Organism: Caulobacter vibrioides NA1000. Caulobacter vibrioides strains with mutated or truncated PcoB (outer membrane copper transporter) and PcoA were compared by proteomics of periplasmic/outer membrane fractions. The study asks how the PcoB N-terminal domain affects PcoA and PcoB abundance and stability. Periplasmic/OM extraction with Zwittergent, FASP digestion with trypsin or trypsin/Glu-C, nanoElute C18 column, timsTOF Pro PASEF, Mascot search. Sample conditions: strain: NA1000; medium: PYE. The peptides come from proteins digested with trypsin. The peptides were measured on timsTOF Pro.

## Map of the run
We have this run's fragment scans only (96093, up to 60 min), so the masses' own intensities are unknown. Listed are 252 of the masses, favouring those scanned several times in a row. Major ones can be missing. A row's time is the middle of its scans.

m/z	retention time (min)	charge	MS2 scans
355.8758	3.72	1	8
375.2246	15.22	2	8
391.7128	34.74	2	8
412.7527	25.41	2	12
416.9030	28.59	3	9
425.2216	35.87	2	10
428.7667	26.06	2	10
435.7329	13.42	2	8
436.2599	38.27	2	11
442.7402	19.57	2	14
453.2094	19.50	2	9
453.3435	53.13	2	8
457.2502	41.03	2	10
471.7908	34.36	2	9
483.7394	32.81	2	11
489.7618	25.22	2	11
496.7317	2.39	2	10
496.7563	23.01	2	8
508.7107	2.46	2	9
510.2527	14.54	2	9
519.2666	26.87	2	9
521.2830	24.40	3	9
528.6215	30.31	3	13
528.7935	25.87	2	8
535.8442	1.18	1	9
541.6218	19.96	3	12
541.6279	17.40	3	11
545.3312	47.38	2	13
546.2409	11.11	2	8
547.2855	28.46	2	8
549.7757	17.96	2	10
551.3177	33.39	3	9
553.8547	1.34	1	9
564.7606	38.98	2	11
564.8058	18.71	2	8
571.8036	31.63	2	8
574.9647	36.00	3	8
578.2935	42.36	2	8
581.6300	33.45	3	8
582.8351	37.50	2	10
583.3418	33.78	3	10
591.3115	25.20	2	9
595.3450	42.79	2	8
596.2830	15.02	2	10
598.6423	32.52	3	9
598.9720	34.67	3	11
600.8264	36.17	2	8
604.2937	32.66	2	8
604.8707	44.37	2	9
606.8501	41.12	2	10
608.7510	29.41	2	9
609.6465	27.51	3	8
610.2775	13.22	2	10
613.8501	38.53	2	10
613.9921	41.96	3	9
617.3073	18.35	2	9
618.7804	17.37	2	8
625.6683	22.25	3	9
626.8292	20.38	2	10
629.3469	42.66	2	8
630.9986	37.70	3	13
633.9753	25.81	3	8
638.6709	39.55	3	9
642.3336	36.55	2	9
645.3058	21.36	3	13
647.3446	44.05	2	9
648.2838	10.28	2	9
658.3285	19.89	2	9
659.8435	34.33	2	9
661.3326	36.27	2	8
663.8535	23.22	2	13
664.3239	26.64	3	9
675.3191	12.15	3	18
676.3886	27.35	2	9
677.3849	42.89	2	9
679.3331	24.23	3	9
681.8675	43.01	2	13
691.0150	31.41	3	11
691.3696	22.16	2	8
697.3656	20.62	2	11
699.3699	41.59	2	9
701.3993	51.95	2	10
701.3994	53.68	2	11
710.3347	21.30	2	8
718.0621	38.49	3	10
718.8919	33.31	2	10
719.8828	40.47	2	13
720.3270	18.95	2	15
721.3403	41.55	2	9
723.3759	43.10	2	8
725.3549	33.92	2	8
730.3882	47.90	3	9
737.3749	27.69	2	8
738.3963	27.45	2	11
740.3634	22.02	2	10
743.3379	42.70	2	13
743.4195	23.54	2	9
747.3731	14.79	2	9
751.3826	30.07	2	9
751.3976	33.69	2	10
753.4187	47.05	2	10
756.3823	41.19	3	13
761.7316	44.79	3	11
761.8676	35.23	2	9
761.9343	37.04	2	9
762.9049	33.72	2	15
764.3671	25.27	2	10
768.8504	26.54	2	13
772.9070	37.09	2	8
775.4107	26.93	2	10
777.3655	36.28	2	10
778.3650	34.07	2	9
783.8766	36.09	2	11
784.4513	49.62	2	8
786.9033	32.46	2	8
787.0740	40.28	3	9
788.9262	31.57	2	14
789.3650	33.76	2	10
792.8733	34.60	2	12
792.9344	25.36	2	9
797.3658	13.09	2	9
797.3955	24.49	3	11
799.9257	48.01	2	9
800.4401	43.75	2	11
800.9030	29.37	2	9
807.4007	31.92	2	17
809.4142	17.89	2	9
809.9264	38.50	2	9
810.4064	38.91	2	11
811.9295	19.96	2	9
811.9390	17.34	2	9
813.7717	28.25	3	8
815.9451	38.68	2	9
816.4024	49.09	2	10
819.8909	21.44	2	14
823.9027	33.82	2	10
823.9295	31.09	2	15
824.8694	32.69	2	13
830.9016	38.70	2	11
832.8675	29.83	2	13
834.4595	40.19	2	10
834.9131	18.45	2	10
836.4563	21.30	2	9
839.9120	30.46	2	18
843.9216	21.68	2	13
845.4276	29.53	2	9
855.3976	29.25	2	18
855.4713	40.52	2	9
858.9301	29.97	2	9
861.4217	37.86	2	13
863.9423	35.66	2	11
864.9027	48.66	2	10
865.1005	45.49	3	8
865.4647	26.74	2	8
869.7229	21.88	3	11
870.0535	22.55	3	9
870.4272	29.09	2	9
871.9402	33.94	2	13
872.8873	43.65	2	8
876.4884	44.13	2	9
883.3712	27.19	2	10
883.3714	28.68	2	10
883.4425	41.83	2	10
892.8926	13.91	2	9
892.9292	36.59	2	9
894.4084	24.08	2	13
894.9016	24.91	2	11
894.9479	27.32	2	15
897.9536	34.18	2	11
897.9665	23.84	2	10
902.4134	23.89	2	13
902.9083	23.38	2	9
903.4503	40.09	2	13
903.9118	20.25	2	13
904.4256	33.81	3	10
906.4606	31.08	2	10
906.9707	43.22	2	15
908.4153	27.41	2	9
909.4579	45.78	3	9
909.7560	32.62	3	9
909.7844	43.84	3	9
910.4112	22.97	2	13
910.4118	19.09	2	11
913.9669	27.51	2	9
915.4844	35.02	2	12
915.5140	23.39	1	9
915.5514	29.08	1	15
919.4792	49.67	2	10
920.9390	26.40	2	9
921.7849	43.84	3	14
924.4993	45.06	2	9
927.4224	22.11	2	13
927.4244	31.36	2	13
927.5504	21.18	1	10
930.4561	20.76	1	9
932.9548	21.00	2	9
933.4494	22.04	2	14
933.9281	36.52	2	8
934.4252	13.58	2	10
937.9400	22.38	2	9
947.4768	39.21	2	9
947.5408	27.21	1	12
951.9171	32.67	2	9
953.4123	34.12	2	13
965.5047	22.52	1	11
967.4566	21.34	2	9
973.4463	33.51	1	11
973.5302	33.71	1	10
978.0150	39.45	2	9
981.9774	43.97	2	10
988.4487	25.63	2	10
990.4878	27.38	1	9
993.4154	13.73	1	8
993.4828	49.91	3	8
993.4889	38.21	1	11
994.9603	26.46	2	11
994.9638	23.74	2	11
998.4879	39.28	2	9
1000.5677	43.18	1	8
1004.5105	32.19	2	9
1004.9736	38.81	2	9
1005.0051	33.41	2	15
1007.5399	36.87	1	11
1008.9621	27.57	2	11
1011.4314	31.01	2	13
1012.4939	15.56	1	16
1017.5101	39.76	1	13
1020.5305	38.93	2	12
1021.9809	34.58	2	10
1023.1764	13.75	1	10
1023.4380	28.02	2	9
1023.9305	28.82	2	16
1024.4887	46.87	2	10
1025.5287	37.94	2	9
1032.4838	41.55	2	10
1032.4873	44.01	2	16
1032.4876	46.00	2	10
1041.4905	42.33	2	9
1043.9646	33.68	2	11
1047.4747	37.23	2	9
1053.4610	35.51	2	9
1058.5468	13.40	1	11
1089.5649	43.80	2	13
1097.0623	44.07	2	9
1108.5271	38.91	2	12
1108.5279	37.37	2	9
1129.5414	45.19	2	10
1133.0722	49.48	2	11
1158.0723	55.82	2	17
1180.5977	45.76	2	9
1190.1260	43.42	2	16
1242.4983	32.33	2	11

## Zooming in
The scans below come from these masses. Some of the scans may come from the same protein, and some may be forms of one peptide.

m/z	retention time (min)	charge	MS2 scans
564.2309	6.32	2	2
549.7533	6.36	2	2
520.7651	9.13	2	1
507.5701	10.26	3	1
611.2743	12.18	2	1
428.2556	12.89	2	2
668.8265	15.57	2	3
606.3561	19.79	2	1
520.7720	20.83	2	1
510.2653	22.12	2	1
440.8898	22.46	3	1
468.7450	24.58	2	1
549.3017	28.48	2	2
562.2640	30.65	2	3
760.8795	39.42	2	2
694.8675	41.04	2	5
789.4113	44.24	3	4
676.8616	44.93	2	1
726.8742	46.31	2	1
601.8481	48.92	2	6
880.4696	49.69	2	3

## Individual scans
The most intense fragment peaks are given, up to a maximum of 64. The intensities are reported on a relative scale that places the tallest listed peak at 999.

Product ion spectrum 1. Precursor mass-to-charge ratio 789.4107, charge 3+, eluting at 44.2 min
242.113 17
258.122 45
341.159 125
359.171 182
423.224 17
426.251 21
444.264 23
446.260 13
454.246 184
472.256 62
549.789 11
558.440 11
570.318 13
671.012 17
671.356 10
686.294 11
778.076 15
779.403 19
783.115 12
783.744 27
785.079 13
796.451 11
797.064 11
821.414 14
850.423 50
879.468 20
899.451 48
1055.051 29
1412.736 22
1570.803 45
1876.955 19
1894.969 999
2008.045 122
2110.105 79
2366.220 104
Identified fragments: 423.224 y3 +FEK | 1412.736 y13 | 1570.803 y15 +TG | 821.414 y16^2 +A | 899.451 y18^2 +VG | 1894.969 y19 +P | 2008.045 y20 +I | 1055.051 y21^2 +T | 258.122 b2 +AW | 359.171 b3 +T | 472.256 b4 +I | 549.789 y10-H2O^2 | 1876.955 y19-H2O | 341.159 b3-H2O | 454.246 b4-H2O | 879.468 b9-H2O | 444.264 a4 | 783.744 p-NH3^3 | 2366.220 p
Sequences that fit:
1. AWTIPVGATGPQAAGVIHTDFEK | 90%
Protein: Ribosome-binding ATPase YchF (ychF, A0A0H3C709)

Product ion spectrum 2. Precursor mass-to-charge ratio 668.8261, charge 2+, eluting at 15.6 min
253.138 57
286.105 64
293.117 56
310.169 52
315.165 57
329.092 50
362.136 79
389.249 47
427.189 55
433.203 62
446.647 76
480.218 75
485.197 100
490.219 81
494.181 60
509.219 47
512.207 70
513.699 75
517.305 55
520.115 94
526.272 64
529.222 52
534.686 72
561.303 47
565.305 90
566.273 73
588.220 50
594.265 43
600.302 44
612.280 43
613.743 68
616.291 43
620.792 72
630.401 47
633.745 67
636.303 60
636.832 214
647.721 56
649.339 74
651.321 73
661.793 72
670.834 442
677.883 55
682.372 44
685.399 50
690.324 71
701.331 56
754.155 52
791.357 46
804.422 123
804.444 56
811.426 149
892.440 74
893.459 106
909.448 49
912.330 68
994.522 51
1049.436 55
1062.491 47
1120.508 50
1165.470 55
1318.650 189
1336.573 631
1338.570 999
Identified fragments: 389.249 y3 +TLR | 517.305 y4 +Q | 630.401 y5 +I | 892.440 y7 +DM(ox) | 1049.436 b10 | 427.189 b5-H2O
Sequences that fit:
1. SGGDKDM(ox)IQTLR | 90%
Protein: Ribosome-binding ATPase YchF (ychF, A0A0H3C709)

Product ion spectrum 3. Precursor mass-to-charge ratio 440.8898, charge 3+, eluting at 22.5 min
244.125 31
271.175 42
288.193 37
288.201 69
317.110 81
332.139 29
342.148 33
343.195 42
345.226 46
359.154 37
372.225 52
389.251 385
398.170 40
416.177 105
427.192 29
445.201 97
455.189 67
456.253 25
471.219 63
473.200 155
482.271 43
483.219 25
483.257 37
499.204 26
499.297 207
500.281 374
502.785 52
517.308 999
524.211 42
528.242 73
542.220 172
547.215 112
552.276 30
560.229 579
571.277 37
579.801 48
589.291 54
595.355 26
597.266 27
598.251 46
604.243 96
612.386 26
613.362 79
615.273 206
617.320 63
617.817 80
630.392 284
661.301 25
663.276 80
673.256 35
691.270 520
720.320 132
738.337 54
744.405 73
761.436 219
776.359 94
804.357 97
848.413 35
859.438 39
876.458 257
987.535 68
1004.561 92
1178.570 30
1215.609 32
Relative to scan 2, the neutral mass is about 15.99 Da lighter. Shared peaks include that scan's y3, y4 and y5. Moved by the same mass: scan 2's y7 to 876.458.
Identified fragments: 288.201 y2 +LR | 389.251 y3 +T | 517.308 y4 +Q | 630.392 y5 +I | 761.436 y6 +M | 876.458 y7 +D | 1004.561 y8 +K | 502.785 y8^2 | 617.320 y11^2 +GGD | 317.110 b4 | 445.201 b5 +K | 560.229 b6 +D | 691.270 b7 +M | 804.357 b8 +I | 271.175 y2-NH3 | 372.225 y3-NH3 | 499.297 y4-H2O | 500.281 y4-NH3 | 612.386 y5-H2O | 613.362 y5-NH3 | 744.405 y6-NH3 | 859.438 y7-NH3 | 987.535 y8-NH3 | 579.801 y10-H2O^2 | 1215.609 y11-H2O | 427.192 b5-H2O | 542.220 b6-H2O | 673.256 b7-H2O | 663.276 a7 | 776.359 a8 | 343.195 int IQT | 359.154 int DKD | 416.177 int GDKD | 617.817 y11^2 13C
Sequences that fit:
1. SGGDKDMIQTLR | 99%
Protein: Ribosome-binding ATPase YchF (ychF, A0A0H3C709)

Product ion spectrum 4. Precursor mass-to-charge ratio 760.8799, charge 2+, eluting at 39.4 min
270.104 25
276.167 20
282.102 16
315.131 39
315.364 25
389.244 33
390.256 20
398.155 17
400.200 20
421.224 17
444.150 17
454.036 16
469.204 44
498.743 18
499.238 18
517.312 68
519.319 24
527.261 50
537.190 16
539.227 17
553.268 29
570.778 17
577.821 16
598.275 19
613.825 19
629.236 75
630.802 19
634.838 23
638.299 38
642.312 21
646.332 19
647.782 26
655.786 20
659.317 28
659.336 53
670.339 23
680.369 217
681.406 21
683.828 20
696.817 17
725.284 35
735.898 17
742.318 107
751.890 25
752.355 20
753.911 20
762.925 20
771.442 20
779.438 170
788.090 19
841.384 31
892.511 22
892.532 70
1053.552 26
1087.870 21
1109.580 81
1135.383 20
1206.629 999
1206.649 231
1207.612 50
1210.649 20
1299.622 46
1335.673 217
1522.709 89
Identified fragments: 276.167 y2 +TR | 517.312 y4 +QL | 680.369 y5 +Y | 779.438 y6 +V | 892.532 y7 +L | 1109.580 y9 +GC(cam) | 1206.629 y10 +P | 1335.673 y11 +E | 315.131 b3 +ANE | 469.204 b5 +PG | 629.236 b6 +C(cam) | 742.318 b7 +L | 841.384 b8 +V | 659.336 y11-H2O^2 | 725.284 b7-NH3 | 527.261 int PGC(cam)LV
Sequences that fit:
1. ANEPGC(cam)LVYQLTR | 99%
Protein: ABM family monooxygenase (CCNA_02216, A0A0H3CA45)

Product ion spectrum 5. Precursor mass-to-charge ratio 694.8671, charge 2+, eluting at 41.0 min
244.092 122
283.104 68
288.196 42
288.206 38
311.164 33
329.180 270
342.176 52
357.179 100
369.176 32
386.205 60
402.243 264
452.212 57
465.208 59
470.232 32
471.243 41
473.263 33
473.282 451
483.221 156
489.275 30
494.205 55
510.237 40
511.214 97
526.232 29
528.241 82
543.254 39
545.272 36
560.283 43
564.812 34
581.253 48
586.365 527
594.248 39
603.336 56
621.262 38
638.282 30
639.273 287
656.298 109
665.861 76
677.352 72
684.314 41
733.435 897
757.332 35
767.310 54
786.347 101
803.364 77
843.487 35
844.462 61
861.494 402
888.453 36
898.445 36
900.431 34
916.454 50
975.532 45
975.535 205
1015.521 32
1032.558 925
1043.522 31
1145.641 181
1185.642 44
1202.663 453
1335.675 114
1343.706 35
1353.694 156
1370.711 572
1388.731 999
Identified fragments: 288.206 y2 +IR | 402.243 y3 +N | 473.282 y4 +A | 586.365 y5 +L | 733.435 y6 +F | 861.494 y7 +Q | 975.535 y8 +N | 1032.558 y9 +G | 1145.641 y10 +L | 1202.663 y11 +G | 244.092 b3 +GEG | 357.179 b4 +L | 528.241 b6 +GN | 656.298 b7 +Q | 803.364 b8 +F | 916.454 b9 +L | 844.462 y7-NH3 | 1015.521 y9-NH3 | 564.812 y10-NH3^2 | 1185.642 y11-NH3 | 511.214 b6-NH3 | 638.282 b7-H2O | 639.273 b7-NH3 | 786.347 b8-NH3 | 898.445 b9-H2O | 329.180 a4 | 888.453 a9 | 1388.731 p | 342.176 int GLGN
Sequences that fit:
1. GEGLGNQFLANIR | 99%
Protein: Ribosome-binding ATPase YchF (ychF, A0A0H3C709)

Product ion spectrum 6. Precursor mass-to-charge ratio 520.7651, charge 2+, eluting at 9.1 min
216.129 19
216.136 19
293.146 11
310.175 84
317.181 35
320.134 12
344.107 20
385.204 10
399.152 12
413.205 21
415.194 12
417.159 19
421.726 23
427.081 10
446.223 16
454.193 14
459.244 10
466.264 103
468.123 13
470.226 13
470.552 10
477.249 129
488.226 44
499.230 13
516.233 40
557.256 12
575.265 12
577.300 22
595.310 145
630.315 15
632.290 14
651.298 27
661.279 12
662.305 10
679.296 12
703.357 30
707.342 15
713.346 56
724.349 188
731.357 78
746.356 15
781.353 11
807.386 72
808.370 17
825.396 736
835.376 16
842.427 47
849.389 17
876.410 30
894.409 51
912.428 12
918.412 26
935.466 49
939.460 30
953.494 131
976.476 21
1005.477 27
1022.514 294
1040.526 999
Identified fragments: 310.175 y2 +YK | 466.264 y4 +GV | 595.310 y5 +E | 724.349 y6 +E | 825.396 y7 +T | 413.205 y7^2 | 953.494 y8 +K | 477.249 y8^2 | 216.136 b2 +SK | 317.181 b3 +T | 446.223 b4 +E | 575.265 b5 +E | 632.290 b6 +G | 731.357 b7 +V | 894.409 b8 +Y | 293.146 y2-NH3 | 577.300 y5-H2O | 807.386 y7-H2O | 808.370 y7-NH3 | 557.256 b5-H2O | 713.346 b7-H2O | 876.410 b8-H2O | 703.357 a7 | 1040.526 p | 417.159 int TEEG
Sequences that fit:
1. SKTEEGVYK | 99%
Protein: ABM family monooxygenase (CCNA_02216, A0A0H3CA45)

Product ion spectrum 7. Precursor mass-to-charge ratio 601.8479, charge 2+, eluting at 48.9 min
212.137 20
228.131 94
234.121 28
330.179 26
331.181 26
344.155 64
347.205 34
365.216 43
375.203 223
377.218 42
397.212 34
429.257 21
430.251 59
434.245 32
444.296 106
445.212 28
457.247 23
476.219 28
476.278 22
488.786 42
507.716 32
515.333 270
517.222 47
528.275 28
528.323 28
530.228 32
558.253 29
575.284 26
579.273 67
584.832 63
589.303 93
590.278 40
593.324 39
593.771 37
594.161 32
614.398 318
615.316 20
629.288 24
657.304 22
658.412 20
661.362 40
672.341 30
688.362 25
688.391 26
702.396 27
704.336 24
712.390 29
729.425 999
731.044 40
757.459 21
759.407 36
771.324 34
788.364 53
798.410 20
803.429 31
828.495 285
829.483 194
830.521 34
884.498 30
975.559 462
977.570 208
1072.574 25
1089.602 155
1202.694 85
Identified fragments: 444.296 y4 | 515.333 y5 +A | 614.398 y6 +V | 729.425 y7 +D | 365.216 y7^2 | 828.495 y8 +V | 975.559 y9 +F | 1089.602 y10 +N | 228.131 b2 +IN | 375.203 b3 +F | 589.303 b5 +VD | 688.362 b6 +V | 759.407 b7 +A | 712.390 y7-NH3 | 1072.574 y10-NH3 | 457.247 b4-NH3 | 798.410 b8-H2O | 347.205 a3 | 593.324 p-NH3^2 | 1202.694 p
Sequences that fit:
1. INFVDVAGLVR | 99%
Protein: Ribosome-binding ATPase YchF (ychF, A0A0H3C709)

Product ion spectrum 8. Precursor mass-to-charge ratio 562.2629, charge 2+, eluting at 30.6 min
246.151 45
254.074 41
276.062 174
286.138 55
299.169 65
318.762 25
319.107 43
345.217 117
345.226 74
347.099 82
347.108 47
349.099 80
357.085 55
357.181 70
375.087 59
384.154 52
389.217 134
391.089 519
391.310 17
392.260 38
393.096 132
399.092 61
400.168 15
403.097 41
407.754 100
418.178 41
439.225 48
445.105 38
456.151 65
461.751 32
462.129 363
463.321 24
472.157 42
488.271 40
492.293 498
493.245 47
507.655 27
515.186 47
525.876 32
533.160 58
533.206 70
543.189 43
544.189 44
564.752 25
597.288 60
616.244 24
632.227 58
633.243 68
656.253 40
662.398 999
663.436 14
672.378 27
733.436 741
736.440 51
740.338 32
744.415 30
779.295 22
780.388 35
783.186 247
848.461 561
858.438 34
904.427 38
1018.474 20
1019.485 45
Identified fragments: 345.226 y3 +VAR | 492.293 y4 +F | 662.398 y6 +VA | 733.436 y7 +A | 848.461 y8 +D | 276.062 b2 +DC(cam) | 391.089 b3 +D | 462.129 b4 +A | 632.227 b6 +VA | 779.295 b7 +F | 543.189 b5-H2O | 286.138 int DAV | 347.099 int C(cam)DA | 389.217 int AVAF
Sequences that fit:
1. DC(cam)DAVAFVAR | 99%
Protein: Ribosome-binding ATPase YchF (ychF, A0A0H3C709)

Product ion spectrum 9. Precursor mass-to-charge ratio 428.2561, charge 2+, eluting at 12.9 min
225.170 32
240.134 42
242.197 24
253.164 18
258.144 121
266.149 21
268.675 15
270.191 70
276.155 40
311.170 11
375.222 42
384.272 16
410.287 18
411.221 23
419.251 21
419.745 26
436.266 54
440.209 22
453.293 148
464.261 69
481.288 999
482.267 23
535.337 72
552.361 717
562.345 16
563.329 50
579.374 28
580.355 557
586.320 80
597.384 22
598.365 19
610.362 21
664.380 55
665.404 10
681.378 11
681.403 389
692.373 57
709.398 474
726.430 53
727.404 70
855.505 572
Identified fragments: 276.155 y2 +EK | 375.222 y3 +V | 586.320 y5 +PN | 270.191 b2 +RL | 481.288 b4 +PN | 580.355 b5 +V | 709.398 b6 +E | 258.144 y2-H2O | 253.164 b2-NH3 | 464.261 b4-NH3 | 562.345 b5-H2O | 563.329 b5-NH3 | 692.373 b6-NH3 | 242.197 a2 | 453.293 a4 | 552.361 a5 | 681.403 a6 | 419.251 p-H2O^2 | 419.745 p-NH3^2 | 855.505 p | 311.170 int PNV
Sequences that fit:
1. RLPNVEK | 95%
Protein: Ribosome-binding ATPase YchF (ychF, A0A0H3C709)

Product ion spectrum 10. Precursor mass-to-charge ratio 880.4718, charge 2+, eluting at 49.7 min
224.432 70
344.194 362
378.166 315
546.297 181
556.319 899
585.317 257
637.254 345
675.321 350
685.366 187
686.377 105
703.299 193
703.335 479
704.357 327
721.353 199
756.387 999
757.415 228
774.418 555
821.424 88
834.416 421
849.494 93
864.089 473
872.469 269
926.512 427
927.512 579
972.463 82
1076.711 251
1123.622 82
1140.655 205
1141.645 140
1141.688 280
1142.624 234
Identified fragments: 556.319 y5 | 685.366 y6 +E | 756.387 y7 +A | 926.512 y9 +GL | 1140.655 y11 +TL | 378.166 b3 +TEF | 721.353 b6 +LET | 834.416 b7 +L | 1123.622 y11-NH3 | 821.424 y15-NH3^2 | 703.335 b6-H2O
Sequences that fit:
1. TEFLETLGLAEPGLNR | 90%
Protein: Ribosome-binding ATPase YchF (ychF, A0A0H3C709)

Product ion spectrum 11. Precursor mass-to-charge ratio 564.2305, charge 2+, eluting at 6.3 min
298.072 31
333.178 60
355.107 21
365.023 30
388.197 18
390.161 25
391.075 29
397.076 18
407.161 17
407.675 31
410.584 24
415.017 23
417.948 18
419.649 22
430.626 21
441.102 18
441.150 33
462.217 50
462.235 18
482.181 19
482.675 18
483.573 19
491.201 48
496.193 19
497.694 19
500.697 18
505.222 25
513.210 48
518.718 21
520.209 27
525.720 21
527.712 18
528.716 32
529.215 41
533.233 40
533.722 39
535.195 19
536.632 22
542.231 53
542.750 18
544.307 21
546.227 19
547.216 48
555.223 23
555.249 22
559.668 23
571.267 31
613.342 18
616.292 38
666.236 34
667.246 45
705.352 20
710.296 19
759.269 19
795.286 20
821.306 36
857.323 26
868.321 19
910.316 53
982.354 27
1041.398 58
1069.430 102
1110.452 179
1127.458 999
Identified fragments: 333.178 y3 +DAK | 462.217 y4 +E | 857.323 y7 +VD(fe)K | 528.716 y9^2 +AQ | 666.236 b6 | 795.286 b7 +E | 910.316 b8 +D | 520.209 y9-NH3^2 | 482.181 b9-H2O^2 | 555.223 p-H2O^2 | 1127.458 p | 529.215 y9^2 13C
Sequences that fit:
1. AAQVDKEDAK with an iron(III) ion in place of three protons (+52.911 Da) (unlocalised) | 40%
Protein: Ribosome-binding ATPase YchF (ychF, A0A0H3C709), if the peptide is right

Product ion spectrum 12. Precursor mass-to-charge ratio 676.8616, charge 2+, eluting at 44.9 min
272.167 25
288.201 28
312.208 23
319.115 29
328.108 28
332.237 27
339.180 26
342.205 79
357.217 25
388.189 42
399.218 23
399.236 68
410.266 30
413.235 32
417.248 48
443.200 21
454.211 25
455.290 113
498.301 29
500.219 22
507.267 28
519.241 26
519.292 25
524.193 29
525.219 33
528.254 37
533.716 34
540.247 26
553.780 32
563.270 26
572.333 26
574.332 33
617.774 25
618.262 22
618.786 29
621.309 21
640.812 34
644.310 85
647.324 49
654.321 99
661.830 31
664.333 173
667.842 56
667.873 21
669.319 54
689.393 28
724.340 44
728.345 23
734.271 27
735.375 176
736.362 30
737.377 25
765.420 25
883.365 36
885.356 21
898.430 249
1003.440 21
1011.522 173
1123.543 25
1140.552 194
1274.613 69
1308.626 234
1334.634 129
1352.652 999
Identified fragments: 664.333 y6 | 735.375 y7 +A | 898.430 y8 +Y | 1011.522 y9 +L | 1140.552 y10 +E | 342.205 b3 +VLE | 455.290 b4 +L | 689.393 b6 +YA | 1123.543 y10-NH3
Sequences that fit:
1. VLELYASMDALK | 90%
Protein: ABM family monooxygenase (CCNA_02216, A0A0H3CA45)

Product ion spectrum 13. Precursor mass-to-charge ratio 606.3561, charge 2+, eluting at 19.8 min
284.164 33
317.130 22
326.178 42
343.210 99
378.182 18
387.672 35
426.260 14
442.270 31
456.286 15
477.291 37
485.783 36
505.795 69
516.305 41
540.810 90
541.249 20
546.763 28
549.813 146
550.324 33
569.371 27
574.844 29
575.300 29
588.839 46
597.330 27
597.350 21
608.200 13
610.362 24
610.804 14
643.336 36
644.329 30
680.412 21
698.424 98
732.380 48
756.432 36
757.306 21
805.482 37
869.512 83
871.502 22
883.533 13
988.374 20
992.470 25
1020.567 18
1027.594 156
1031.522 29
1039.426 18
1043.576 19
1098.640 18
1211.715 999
Identified fragments: 343.210 y3 +PAR | 456.286 y4 +I | 569.371 y5 +I | 698.424 y6 +E | 883.533 y7 +K(cam) | 442.270 y7^2 | 485.783 y8^2 +S | 1027.594 y9 +G | 1098.640 y10 +A | 549.813 y10^2 | 643.336 b6 | 756.432 b7 +I | 869.512 b8 +I | 326.178 y3-NH3 | 680.412 y6-H2O | 505.795 y9-NH3^2 | 540.810 y10-H2O^2 | 426.260 b8-H2O^2 | 1020.567 b10-NH3 | 597.350 p-H2O^2 | 1211.715 p
Sequences that fit:
1. IAGSK(cam)EIIPAR | 75%
Protein: Ribosome-binding ATPase YchF (ychF, A0A0H3C709), if the peptide is right

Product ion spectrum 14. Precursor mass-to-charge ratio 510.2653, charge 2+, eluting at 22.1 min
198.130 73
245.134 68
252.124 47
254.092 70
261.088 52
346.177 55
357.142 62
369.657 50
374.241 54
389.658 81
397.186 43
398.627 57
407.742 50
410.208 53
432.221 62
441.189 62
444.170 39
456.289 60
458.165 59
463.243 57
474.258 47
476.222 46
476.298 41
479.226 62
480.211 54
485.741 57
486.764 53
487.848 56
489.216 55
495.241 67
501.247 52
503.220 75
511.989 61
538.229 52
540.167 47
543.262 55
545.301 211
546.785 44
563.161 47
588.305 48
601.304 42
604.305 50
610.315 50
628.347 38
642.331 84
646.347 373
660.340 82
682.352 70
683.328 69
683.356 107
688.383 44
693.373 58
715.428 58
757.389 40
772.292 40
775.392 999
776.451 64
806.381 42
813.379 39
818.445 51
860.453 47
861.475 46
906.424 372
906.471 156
Identified fragments: 432.221 y3 +QER | 545.301 y4 +L | 646.347 y5 +T | 775.392 y6 +E | 906.424 y7 +M | 245.134 b2 +LM | 588.305 b5 +ETL | 628.347 y5-H2O | 757.389 y6-H2O | 346.177 a3 | 261.088 int ME
Sequences that fit:
1. LMETLQER | 99%
Protein: VWA domain-containing protein (CCNA_02155, A0A0H3C952)

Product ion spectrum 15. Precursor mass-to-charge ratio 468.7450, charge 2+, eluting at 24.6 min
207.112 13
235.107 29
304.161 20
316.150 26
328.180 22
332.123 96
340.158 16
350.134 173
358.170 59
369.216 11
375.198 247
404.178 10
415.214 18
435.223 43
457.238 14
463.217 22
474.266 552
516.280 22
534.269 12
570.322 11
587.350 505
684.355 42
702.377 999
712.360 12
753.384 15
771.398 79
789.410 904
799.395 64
Identified fragments: 304.161 y2 +ER | 375.198 y3 +A | 474.266 y4 +V | 587.350 y5 +L | 702.377 y6 +D | 789.410 y7 +S | 235.107 b2 +FS | 350.134 b3 +D | 463.217 b4 +L | 358.170 y3-NH3 | 457.238 y4-NH3 | 570.322 y5-NH3 | 771.398 y7-H2O | 332.123 b3-H2O | 207.112 a2 | 435.223 a4 | 316.150 int SDL
Sequences that fit:
1. FSDLVAER | 99%
Protein: Ribosome-binding ATPase YchF (ychF, A0A0H3C709)

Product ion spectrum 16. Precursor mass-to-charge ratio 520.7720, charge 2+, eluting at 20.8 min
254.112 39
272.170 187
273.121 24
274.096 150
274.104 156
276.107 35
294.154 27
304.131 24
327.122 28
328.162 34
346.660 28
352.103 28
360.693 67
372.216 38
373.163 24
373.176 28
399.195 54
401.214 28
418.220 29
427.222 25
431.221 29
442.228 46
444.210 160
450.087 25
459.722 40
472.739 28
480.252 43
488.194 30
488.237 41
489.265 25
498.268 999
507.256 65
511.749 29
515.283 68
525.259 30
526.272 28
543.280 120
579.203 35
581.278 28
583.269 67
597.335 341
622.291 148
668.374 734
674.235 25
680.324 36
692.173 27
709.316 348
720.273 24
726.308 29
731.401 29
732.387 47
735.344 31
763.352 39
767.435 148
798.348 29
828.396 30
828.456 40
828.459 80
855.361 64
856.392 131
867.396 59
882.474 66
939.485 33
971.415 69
Identified fragments: 272.170 y2 +PR | 401.214 y3 +E | 498.268 y4 +P | 597.335 y5 +V | 668.374 y6 +A | 767.435 y7 +V | 882.474 y8 +D | 939.485 y9 +G | 274.104 b3 +TGD | 373.176 b4 +V | 444.210 b5 +A | 543.280 b6 +V | 480.252 y4-H2O | 525.259 b6-H2O | 515.283 a6
Sequences that fit:
1. TGDVAVPEPR | 99%
Protein: Ribosome-binding ATPase YchF (ychF, A0A0H3C709)

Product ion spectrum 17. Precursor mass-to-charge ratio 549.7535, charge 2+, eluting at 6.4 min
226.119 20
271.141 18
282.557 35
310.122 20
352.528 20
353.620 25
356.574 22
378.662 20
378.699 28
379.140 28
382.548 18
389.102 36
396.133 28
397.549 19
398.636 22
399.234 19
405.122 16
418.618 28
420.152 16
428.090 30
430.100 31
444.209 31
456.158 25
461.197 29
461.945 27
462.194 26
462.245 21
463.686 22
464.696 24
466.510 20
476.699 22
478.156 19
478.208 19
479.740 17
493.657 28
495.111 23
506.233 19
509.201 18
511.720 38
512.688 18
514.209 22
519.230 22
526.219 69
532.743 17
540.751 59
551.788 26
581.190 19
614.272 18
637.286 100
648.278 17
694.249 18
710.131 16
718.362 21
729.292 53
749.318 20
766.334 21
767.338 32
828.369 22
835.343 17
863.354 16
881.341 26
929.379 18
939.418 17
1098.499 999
Identified fragments: 729.292 y6 | 828.369 y7 +V | 271.141 b3 +AAQ | 509.201 b5 +VD(al) | 637.286 b6 +K | 766.334 b7 +E | 881.341 b8 +D | 476.699 b9^2 +A | 444.209 y4-H2O | 939.418 y8-NH3 | 749.318 b7-NH3 | 863.354 b8-H2O | 540.751 p-H2O^2 | 1098.499 p
Sequences that fit:
1. AAQVDKEDAK with an aluminium ion in place of three protons (+23.958 Da) (unlocalised) | 90%
Protein: Ribosome-binding ATPase YchF (ychF, A0A0H3C709)

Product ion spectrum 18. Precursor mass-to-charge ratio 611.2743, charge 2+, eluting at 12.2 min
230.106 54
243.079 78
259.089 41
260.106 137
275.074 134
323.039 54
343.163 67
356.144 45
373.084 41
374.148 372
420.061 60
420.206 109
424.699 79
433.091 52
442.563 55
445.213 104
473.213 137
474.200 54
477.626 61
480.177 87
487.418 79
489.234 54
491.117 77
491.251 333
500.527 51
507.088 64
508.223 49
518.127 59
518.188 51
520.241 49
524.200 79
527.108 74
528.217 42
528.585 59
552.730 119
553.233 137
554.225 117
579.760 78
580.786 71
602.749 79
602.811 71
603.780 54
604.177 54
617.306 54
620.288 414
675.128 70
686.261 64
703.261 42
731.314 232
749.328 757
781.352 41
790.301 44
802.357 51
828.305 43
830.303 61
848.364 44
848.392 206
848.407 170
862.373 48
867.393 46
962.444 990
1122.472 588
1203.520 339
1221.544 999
Identified fragments: 420.206 y4 | 491.251 y5 +A | 620.288 y6 +E | 749.328 y7 +E | 848.407 y8 +V | 424.699 y8^2 | 962.444 y9 +N | 1122.472 y10 +C(cam) | 260.106 b2 +VC(cam) | 374.148 b3 +N | 473.213 b4 +V | 731.314 b6 +EE | 552.730 y10-H2O^2 | 553.233 y10-NH3^2 | 356.144 b3-H2O | 602.749 p-NH3^2 | 1221.544 p | 343.163 int NVE
Sequences that fit:
1. VC(cam)NVEEASADK | 99%
Protein: Ribosome-binding ATPase YchF (ychF, A0A0H3C709)

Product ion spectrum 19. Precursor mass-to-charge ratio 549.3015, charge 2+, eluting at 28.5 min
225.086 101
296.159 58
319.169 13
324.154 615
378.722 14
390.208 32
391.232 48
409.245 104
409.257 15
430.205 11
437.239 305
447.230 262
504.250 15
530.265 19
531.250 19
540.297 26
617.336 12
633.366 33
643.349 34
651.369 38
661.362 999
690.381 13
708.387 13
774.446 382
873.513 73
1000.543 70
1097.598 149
Identified fragments: 447.230 y4 | 437.239 y8^2 | 296.159 b3 +(pyro)-QIA | 409.245 b4 +L | 651.369 b6 +EL | 430.205 y4-NH3 | 391.232 b4-H2O | 633.366 b6-H2O | 540.297 p-H2O^2 | 1097.598 p
Sequences that fit:
1. (pyro)-QIALELTNGR | 90%
Protein: Permease (B7Z12_06610, A0A258D9Z0)

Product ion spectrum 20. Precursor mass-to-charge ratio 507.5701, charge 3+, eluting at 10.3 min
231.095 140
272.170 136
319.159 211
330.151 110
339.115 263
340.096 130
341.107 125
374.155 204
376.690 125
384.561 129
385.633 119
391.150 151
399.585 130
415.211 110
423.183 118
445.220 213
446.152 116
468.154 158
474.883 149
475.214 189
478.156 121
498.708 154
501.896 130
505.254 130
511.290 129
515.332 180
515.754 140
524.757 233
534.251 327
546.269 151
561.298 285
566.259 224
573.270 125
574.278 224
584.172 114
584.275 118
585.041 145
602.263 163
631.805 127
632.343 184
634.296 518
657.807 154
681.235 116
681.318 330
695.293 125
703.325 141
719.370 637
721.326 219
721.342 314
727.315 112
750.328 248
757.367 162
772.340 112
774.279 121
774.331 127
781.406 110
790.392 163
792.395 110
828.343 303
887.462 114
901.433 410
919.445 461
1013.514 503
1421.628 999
Relative to scan 18, this peptide measures about 299.15 Da heavier. The peaks in common include scan 18's b3. Moved by the same mass, divided by the ion's charge: that scan's y4 to 719.370 (y7 here), y5 to 790.392 (y8 here), y6 to 919.445 (y9 here), y8^2 to 574.278 (y11^2 here), y10 to 1421.628 (y13 here).
Identified fragments: 561.298 y5 | 632.343 y6 +A | 719.370 y7 +S | 790.392 y8 +A | 919.445 y9 +E | 524.757 y10^2 +E | 574.278 y11^2 +V | 1421.628 y13 +C(cam)N | 374.155 b3 +VC(cam)N | 602.263 b5 +VE | 901.433 y9-H2O | 501.896 p-NH3^3
Sequences that fit:
1. VC(cam)NVEEASADKGNK | 99%
Protein: Ribosome-binding ATPase YchF (ychF, A0A0H3C709)

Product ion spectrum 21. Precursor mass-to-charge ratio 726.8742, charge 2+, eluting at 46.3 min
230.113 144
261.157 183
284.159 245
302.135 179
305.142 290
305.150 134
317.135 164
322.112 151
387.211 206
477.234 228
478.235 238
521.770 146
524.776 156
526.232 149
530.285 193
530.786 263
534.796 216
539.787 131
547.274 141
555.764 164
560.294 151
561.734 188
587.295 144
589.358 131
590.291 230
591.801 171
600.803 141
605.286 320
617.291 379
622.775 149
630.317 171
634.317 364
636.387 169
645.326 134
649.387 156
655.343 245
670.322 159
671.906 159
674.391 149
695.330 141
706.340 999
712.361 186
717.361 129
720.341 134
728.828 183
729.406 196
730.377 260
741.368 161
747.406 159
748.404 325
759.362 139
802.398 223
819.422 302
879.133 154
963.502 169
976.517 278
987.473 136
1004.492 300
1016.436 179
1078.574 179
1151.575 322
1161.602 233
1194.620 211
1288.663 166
Identified fragments: 305.142 y3 +SAQ | 477.234 y5 +TA | 605.286 y6 +Q | 706.340 y7 +T | 819.422 y8 +L | 1004.492 y10 +NA | 1151.575 y11 +F | 634.317 b6 | 747.406 b7 +L | 976.517 b9 +TQ | 802.398 y8-NH3 | 987.473 y10-NH3 | 284.159 b3-H2O | 617.291 b6-NH3 | 729.406 b7-H2O | 730.377 b7-NH3 | 1288.663 b13-H2O | 230.113 int ASA
Sequences that fit:
1. STLFNALTQTASAQ | 99%
Protein: Ribosome-binding ATPase YchF (ychF, A0A0H3C709)

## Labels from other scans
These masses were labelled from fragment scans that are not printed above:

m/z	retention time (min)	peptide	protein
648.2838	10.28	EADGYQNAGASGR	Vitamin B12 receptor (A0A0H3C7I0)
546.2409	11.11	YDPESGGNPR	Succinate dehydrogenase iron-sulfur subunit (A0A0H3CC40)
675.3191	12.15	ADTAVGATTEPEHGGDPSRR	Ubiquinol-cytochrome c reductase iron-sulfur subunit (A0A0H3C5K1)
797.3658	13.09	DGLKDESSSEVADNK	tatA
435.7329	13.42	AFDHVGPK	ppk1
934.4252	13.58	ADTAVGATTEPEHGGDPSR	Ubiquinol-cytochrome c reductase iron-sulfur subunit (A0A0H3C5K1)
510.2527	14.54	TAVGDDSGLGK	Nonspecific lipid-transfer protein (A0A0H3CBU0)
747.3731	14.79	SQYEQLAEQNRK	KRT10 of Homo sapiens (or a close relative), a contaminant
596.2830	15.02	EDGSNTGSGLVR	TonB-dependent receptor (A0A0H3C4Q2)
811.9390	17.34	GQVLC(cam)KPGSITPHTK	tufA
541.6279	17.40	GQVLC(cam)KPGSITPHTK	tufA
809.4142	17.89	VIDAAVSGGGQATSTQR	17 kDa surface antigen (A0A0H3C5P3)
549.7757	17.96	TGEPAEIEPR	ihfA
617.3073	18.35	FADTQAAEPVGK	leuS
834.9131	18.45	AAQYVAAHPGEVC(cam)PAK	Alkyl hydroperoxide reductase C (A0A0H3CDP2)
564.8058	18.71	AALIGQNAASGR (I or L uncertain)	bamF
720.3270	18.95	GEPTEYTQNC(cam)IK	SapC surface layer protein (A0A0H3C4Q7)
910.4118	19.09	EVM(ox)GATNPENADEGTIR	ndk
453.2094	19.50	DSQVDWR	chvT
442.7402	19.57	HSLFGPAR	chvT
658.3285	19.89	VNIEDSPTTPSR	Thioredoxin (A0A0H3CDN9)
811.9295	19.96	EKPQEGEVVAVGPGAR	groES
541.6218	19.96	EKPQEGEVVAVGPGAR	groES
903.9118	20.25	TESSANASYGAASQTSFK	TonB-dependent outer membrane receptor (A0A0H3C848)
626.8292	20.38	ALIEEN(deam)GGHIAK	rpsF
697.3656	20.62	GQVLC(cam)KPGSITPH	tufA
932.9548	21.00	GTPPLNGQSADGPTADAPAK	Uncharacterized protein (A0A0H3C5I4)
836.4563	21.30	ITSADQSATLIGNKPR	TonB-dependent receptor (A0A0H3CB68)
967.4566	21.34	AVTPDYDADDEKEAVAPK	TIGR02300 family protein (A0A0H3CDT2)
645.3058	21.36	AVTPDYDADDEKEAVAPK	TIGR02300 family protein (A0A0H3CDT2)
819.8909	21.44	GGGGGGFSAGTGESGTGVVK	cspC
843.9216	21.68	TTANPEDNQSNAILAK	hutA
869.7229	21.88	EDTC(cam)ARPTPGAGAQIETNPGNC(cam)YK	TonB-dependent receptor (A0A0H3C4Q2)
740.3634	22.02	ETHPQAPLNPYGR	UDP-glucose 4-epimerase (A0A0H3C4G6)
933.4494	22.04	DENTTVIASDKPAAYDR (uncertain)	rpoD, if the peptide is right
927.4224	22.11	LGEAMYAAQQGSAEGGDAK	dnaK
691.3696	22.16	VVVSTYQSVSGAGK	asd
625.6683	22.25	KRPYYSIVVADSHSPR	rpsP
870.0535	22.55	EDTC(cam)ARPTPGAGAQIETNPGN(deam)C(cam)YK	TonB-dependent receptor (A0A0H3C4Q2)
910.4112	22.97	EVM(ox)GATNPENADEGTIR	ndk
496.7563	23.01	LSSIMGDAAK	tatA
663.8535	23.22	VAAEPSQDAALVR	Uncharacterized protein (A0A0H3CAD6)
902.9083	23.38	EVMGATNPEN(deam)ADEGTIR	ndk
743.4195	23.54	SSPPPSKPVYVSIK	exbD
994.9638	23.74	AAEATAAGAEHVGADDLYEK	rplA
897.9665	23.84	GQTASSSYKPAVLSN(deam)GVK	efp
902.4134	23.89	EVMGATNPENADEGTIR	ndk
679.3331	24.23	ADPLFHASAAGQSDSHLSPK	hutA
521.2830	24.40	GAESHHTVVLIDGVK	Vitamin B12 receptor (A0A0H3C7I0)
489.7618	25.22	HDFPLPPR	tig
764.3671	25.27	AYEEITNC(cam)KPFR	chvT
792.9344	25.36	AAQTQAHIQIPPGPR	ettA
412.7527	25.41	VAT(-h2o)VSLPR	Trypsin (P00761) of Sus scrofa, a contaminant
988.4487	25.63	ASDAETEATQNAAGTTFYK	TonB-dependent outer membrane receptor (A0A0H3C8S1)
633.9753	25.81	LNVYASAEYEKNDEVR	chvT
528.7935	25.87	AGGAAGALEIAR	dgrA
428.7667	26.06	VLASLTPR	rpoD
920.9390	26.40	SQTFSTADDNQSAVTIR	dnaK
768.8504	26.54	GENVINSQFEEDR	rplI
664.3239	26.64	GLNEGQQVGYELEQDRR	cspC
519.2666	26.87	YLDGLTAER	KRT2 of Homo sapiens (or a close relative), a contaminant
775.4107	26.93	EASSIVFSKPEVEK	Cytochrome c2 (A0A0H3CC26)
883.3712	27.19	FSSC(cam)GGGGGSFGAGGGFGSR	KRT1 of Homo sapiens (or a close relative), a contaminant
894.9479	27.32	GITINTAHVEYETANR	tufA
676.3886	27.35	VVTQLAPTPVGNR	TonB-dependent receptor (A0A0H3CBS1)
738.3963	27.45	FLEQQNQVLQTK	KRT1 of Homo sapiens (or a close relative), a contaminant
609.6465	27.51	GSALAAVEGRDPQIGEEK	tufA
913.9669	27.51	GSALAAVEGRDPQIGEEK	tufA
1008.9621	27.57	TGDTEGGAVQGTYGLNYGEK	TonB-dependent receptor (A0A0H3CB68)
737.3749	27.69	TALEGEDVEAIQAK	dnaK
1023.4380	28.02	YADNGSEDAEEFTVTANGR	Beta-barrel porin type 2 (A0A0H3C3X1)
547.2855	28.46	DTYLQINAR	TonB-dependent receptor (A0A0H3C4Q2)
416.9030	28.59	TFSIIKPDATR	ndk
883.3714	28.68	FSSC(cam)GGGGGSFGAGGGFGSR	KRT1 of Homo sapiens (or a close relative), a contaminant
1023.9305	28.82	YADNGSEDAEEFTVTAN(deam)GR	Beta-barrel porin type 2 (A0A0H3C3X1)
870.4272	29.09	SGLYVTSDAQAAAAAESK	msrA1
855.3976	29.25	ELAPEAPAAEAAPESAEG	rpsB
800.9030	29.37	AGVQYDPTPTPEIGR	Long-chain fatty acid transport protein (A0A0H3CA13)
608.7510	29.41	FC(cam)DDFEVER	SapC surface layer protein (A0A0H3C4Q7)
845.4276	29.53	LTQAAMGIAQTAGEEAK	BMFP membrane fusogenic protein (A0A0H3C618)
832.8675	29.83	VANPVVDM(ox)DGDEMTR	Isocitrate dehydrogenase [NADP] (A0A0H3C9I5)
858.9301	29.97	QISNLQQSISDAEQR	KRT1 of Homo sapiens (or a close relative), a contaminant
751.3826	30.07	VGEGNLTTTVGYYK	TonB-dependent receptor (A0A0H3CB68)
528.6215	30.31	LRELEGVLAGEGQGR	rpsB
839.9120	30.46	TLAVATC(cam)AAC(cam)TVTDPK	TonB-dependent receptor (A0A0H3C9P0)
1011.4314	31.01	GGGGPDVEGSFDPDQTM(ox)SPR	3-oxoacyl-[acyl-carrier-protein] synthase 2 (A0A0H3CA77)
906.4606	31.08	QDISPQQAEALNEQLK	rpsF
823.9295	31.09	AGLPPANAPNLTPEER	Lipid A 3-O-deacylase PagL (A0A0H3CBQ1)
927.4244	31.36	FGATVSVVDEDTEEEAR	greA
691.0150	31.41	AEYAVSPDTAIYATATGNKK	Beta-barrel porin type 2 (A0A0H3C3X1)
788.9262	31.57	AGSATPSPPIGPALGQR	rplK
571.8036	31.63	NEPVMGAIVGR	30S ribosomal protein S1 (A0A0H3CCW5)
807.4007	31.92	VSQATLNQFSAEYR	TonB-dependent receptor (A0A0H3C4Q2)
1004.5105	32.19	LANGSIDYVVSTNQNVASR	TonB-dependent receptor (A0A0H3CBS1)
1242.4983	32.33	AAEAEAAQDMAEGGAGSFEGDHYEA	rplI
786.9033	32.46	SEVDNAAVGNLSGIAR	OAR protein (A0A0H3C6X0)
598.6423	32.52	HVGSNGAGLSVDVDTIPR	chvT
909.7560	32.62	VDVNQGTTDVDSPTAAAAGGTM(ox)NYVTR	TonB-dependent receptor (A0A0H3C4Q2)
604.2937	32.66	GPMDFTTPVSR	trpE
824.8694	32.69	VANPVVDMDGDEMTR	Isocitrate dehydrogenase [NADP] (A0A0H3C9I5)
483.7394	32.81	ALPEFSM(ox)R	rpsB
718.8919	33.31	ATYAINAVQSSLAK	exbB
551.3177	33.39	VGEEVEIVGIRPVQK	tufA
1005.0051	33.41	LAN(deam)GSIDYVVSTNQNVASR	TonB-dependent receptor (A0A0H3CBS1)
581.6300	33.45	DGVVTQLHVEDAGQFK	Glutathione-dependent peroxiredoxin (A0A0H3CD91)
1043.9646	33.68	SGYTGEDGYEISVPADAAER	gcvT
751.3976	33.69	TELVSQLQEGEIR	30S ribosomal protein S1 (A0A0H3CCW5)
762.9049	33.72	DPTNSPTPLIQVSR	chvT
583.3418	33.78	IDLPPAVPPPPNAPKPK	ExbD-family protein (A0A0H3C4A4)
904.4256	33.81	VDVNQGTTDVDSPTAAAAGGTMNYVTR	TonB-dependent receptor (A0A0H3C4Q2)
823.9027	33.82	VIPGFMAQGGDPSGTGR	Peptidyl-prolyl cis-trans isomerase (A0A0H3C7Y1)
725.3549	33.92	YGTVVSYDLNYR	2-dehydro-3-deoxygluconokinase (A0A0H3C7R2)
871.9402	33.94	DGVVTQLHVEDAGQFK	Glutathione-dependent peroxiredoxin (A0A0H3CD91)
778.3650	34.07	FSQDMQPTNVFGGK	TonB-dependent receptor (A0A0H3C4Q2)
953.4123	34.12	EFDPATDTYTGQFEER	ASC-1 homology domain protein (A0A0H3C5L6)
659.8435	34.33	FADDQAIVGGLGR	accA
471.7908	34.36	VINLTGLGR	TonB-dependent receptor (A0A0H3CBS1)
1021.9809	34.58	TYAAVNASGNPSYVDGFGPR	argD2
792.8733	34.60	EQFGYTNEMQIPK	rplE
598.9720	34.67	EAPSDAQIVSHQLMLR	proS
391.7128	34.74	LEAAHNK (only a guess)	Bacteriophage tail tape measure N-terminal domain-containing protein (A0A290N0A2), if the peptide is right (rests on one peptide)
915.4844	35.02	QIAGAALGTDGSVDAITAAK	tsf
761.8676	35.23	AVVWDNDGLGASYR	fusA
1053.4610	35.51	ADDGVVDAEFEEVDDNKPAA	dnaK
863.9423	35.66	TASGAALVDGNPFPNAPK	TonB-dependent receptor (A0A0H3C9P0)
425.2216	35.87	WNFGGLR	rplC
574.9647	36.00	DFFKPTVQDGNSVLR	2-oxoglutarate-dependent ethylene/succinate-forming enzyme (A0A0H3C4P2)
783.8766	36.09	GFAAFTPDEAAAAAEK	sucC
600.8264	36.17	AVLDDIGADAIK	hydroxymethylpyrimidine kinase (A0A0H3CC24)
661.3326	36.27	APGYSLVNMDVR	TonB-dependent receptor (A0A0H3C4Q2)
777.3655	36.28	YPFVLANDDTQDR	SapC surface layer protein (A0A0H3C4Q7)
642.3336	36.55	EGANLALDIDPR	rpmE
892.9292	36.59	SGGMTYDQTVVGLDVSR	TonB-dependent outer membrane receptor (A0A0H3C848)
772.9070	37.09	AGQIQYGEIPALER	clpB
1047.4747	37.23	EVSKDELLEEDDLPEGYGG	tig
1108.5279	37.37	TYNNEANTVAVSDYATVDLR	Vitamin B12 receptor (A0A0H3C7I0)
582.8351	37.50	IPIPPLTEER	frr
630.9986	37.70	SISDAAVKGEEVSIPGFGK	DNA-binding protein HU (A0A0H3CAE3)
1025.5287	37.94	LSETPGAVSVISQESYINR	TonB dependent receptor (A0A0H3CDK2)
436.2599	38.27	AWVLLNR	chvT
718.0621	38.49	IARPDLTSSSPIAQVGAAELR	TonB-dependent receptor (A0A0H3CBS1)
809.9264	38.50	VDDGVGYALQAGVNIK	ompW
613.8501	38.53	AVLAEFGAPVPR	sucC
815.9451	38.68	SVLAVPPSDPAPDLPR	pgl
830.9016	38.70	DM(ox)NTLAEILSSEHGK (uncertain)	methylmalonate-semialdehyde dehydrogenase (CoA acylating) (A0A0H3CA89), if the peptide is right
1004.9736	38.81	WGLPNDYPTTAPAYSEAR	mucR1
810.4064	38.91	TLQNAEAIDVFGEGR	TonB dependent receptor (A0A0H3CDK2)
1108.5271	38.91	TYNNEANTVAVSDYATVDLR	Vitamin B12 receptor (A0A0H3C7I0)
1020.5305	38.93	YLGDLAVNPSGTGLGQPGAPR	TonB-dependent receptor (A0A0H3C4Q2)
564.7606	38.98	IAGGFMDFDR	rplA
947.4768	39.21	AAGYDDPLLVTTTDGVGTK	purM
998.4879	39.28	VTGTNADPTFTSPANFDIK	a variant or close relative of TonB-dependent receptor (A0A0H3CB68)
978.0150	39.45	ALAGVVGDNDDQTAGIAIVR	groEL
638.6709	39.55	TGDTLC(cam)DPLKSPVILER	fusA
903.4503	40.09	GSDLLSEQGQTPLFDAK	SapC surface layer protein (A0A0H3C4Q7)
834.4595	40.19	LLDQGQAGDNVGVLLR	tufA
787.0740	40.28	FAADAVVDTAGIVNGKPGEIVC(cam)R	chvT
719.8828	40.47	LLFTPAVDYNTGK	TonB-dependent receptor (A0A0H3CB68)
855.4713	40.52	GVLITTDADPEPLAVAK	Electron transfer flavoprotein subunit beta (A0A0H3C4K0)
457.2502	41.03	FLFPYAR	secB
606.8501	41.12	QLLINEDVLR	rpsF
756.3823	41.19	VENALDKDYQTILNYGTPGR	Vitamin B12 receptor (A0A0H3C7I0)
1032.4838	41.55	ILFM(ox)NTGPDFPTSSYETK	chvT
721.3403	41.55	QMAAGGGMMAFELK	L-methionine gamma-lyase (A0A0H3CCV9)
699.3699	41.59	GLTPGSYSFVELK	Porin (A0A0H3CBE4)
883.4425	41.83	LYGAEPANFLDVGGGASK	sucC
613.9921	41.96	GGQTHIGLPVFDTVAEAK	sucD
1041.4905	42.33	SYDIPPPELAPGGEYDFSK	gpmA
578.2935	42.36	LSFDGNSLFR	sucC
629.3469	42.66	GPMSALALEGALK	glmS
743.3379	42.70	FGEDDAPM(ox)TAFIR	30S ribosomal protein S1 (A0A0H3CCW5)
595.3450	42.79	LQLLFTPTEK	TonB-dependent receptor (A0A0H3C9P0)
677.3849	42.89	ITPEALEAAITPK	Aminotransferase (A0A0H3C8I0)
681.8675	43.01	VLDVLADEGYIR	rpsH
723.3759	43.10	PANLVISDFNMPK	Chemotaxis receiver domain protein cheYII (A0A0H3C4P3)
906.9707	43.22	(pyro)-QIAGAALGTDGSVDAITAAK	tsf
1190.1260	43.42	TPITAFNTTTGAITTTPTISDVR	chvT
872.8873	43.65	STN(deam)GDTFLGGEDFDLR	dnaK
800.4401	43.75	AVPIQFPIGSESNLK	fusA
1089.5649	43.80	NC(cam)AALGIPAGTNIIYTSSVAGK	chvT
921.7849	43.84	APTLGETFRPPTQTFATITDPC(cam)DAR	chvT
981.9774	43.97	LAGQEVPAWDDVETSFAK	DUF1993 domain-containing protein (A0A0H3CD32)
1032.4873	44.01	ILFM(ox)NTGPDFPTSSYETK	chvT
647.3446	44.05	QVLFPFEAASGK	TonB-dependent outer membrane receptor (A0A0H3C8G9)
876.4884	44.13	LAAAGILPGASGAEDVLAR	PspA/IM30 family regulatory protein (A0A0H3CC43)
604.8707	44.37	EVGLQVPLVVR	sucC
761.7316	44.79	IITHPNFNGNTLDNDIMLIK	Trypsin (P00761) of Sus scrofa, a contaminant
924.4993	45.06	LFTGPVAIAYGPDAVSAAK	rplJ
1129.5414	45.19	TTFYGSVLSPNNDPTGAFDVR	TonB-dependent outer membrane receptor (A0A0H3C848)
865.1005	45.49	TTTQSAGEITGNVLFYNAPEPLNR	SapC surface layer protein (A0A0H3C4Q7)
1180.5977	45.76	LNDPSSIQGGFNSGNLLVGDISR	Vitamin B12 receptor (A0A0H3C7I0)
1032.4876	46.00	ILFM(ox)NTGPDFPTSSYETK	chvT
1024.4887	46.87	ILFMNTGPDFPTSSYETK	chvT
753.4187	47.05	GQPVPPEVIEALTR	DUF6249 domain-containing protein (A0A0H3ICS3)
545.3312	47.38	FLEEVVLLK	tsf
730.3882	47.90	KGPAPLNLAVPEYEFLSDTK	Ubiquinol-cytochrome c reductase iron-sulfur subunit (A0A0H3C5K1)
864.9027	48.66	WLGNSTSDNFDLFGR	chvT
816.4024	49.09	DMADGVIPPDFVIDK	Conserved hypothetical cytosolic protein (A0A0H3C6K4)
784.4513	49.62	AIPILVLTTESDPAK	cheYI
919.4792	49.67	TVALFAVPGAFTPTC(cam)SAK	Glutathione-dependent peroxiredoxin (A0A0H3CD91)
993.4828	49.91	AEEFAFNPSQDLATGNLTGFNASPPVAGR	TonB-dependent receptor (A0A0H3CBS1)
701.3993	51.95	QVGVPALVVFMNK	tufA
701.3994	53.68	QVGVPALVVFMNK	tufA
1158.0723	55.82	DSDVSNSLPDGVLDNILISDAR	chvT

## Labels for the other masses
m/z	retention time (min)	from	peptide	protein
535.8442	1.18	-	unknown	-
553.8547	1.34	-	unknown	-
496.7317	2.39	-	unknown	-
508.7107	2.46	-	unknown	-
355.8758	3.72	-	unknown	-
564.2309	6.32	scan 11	AAQVDKEDAK with an iron(III) ion in place of three protons (+52.911 Da) (unlocalised) (only a guess)	ychF, if the peptide is right
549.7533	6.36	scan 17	AAQVDKEDAK with an aluminium ion in place of three protons (+23.958 Da) (unlocalised)	ychF
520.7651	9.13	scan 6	SKTEEGVYK	ABM family monooxygenase (A0A0H3CA45)
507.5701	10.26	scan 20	VC(cam)NVEEASADKGNK	ychF
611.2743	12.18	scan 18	VC(cam)NVEEASADK	ychF
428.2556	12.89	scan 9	RLPNVEK	ychF
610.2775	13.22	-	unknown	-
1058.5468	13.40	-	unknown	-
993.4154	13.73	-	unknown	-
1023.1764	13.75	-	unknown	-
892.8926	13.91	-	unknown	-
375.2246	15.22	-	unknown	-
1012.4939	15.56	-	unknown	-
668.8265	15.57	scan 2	SGGDKDM(ox)IQTLR	ychF
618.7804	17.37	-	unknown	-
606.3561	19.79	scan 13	IAGSK(cam)EIIPAR (uncertain)	ychF, if the peptide is right
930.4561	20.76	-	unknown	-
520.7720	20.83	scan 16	TGDVAVPEPR	ychF
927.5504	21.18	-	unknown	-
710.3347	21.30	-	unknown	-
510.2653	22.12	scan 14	LMETLQER	VWA domain-containing protein (A0A0H3C952)
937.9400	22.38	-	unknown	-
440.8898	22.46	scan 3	SGGDKDMIQTLR	ychF
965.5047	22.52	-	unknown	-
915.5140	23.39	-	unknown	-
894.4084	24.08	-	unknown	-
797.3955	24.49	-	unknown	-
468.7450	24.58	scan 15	FSDLVAER	ychF
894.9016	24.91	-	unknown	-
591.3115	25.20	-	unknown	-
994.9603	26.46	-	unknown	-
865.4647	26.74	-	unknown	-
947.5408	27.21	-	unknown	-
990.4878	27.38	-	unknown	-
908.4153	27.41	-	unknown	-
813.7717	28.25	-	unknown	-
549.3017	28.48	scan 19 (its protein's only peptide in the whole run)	(pyro)-QIALELTNGR	Permease (A0A258D9Z0) (rests on one peptide)
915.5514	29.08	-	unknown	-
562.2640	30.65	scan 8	DC(cam)DAVAFVAR	ychF
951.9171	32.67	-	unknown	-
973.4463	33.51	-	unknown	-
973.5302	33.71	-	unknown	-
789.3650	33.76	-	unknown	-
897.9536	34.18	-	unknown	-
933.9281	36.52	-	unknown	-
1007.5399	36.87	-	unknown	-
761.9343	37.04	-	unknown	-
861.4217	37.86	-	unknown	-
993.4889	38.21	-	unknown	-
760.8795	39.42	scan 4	ANEPGC(cam)LVYQLTR	ABM family monooxygenase (A0A0H3CA45)
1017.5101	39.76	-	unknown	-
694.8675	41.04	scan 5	GEGLGNQFLANIR	ychF
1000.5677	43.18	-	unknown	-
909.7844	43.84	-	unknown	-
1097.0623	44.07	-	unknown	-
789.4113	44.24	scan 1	AWTIPVGATGPQAAGVIHTDFEK	ychF
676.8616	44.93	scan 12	VLELYASMDALK	ABM family monooxygenase (A0A0H3CA45)
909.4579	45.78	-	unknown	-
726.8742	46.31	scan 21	STLFNALTQTASAQ	ychF
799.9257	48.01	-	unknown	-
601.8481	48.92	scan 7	INFVDVAGLVR	ychF
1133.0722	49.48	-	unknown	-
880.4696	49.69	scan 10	TEFLETLGLAEPGLNR	ychF
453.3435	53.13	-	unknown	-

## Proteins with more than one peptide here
- Scans 1, 2, 3, 5, 7, 8, 9, 10, 15, 16, 17, 18, 20 and 21: 13 peptides of Ribosome-binding ATPase YchF (ychF, A0A0H3C709). These scans cover residues 16-29, 42-51, 69-79, 84-106, 144-150, 154-165, 182-191, 207-228, 256-271 and 295-317 of its 366 residues. Scans 11 and 13 may belong here too.
- Scans 4, 6 and 12: 3 peptides of ABM family monooxygenase (CCNA_02216, A0A0H3CA45). These scans cover residues 31-64 of its 96 residues.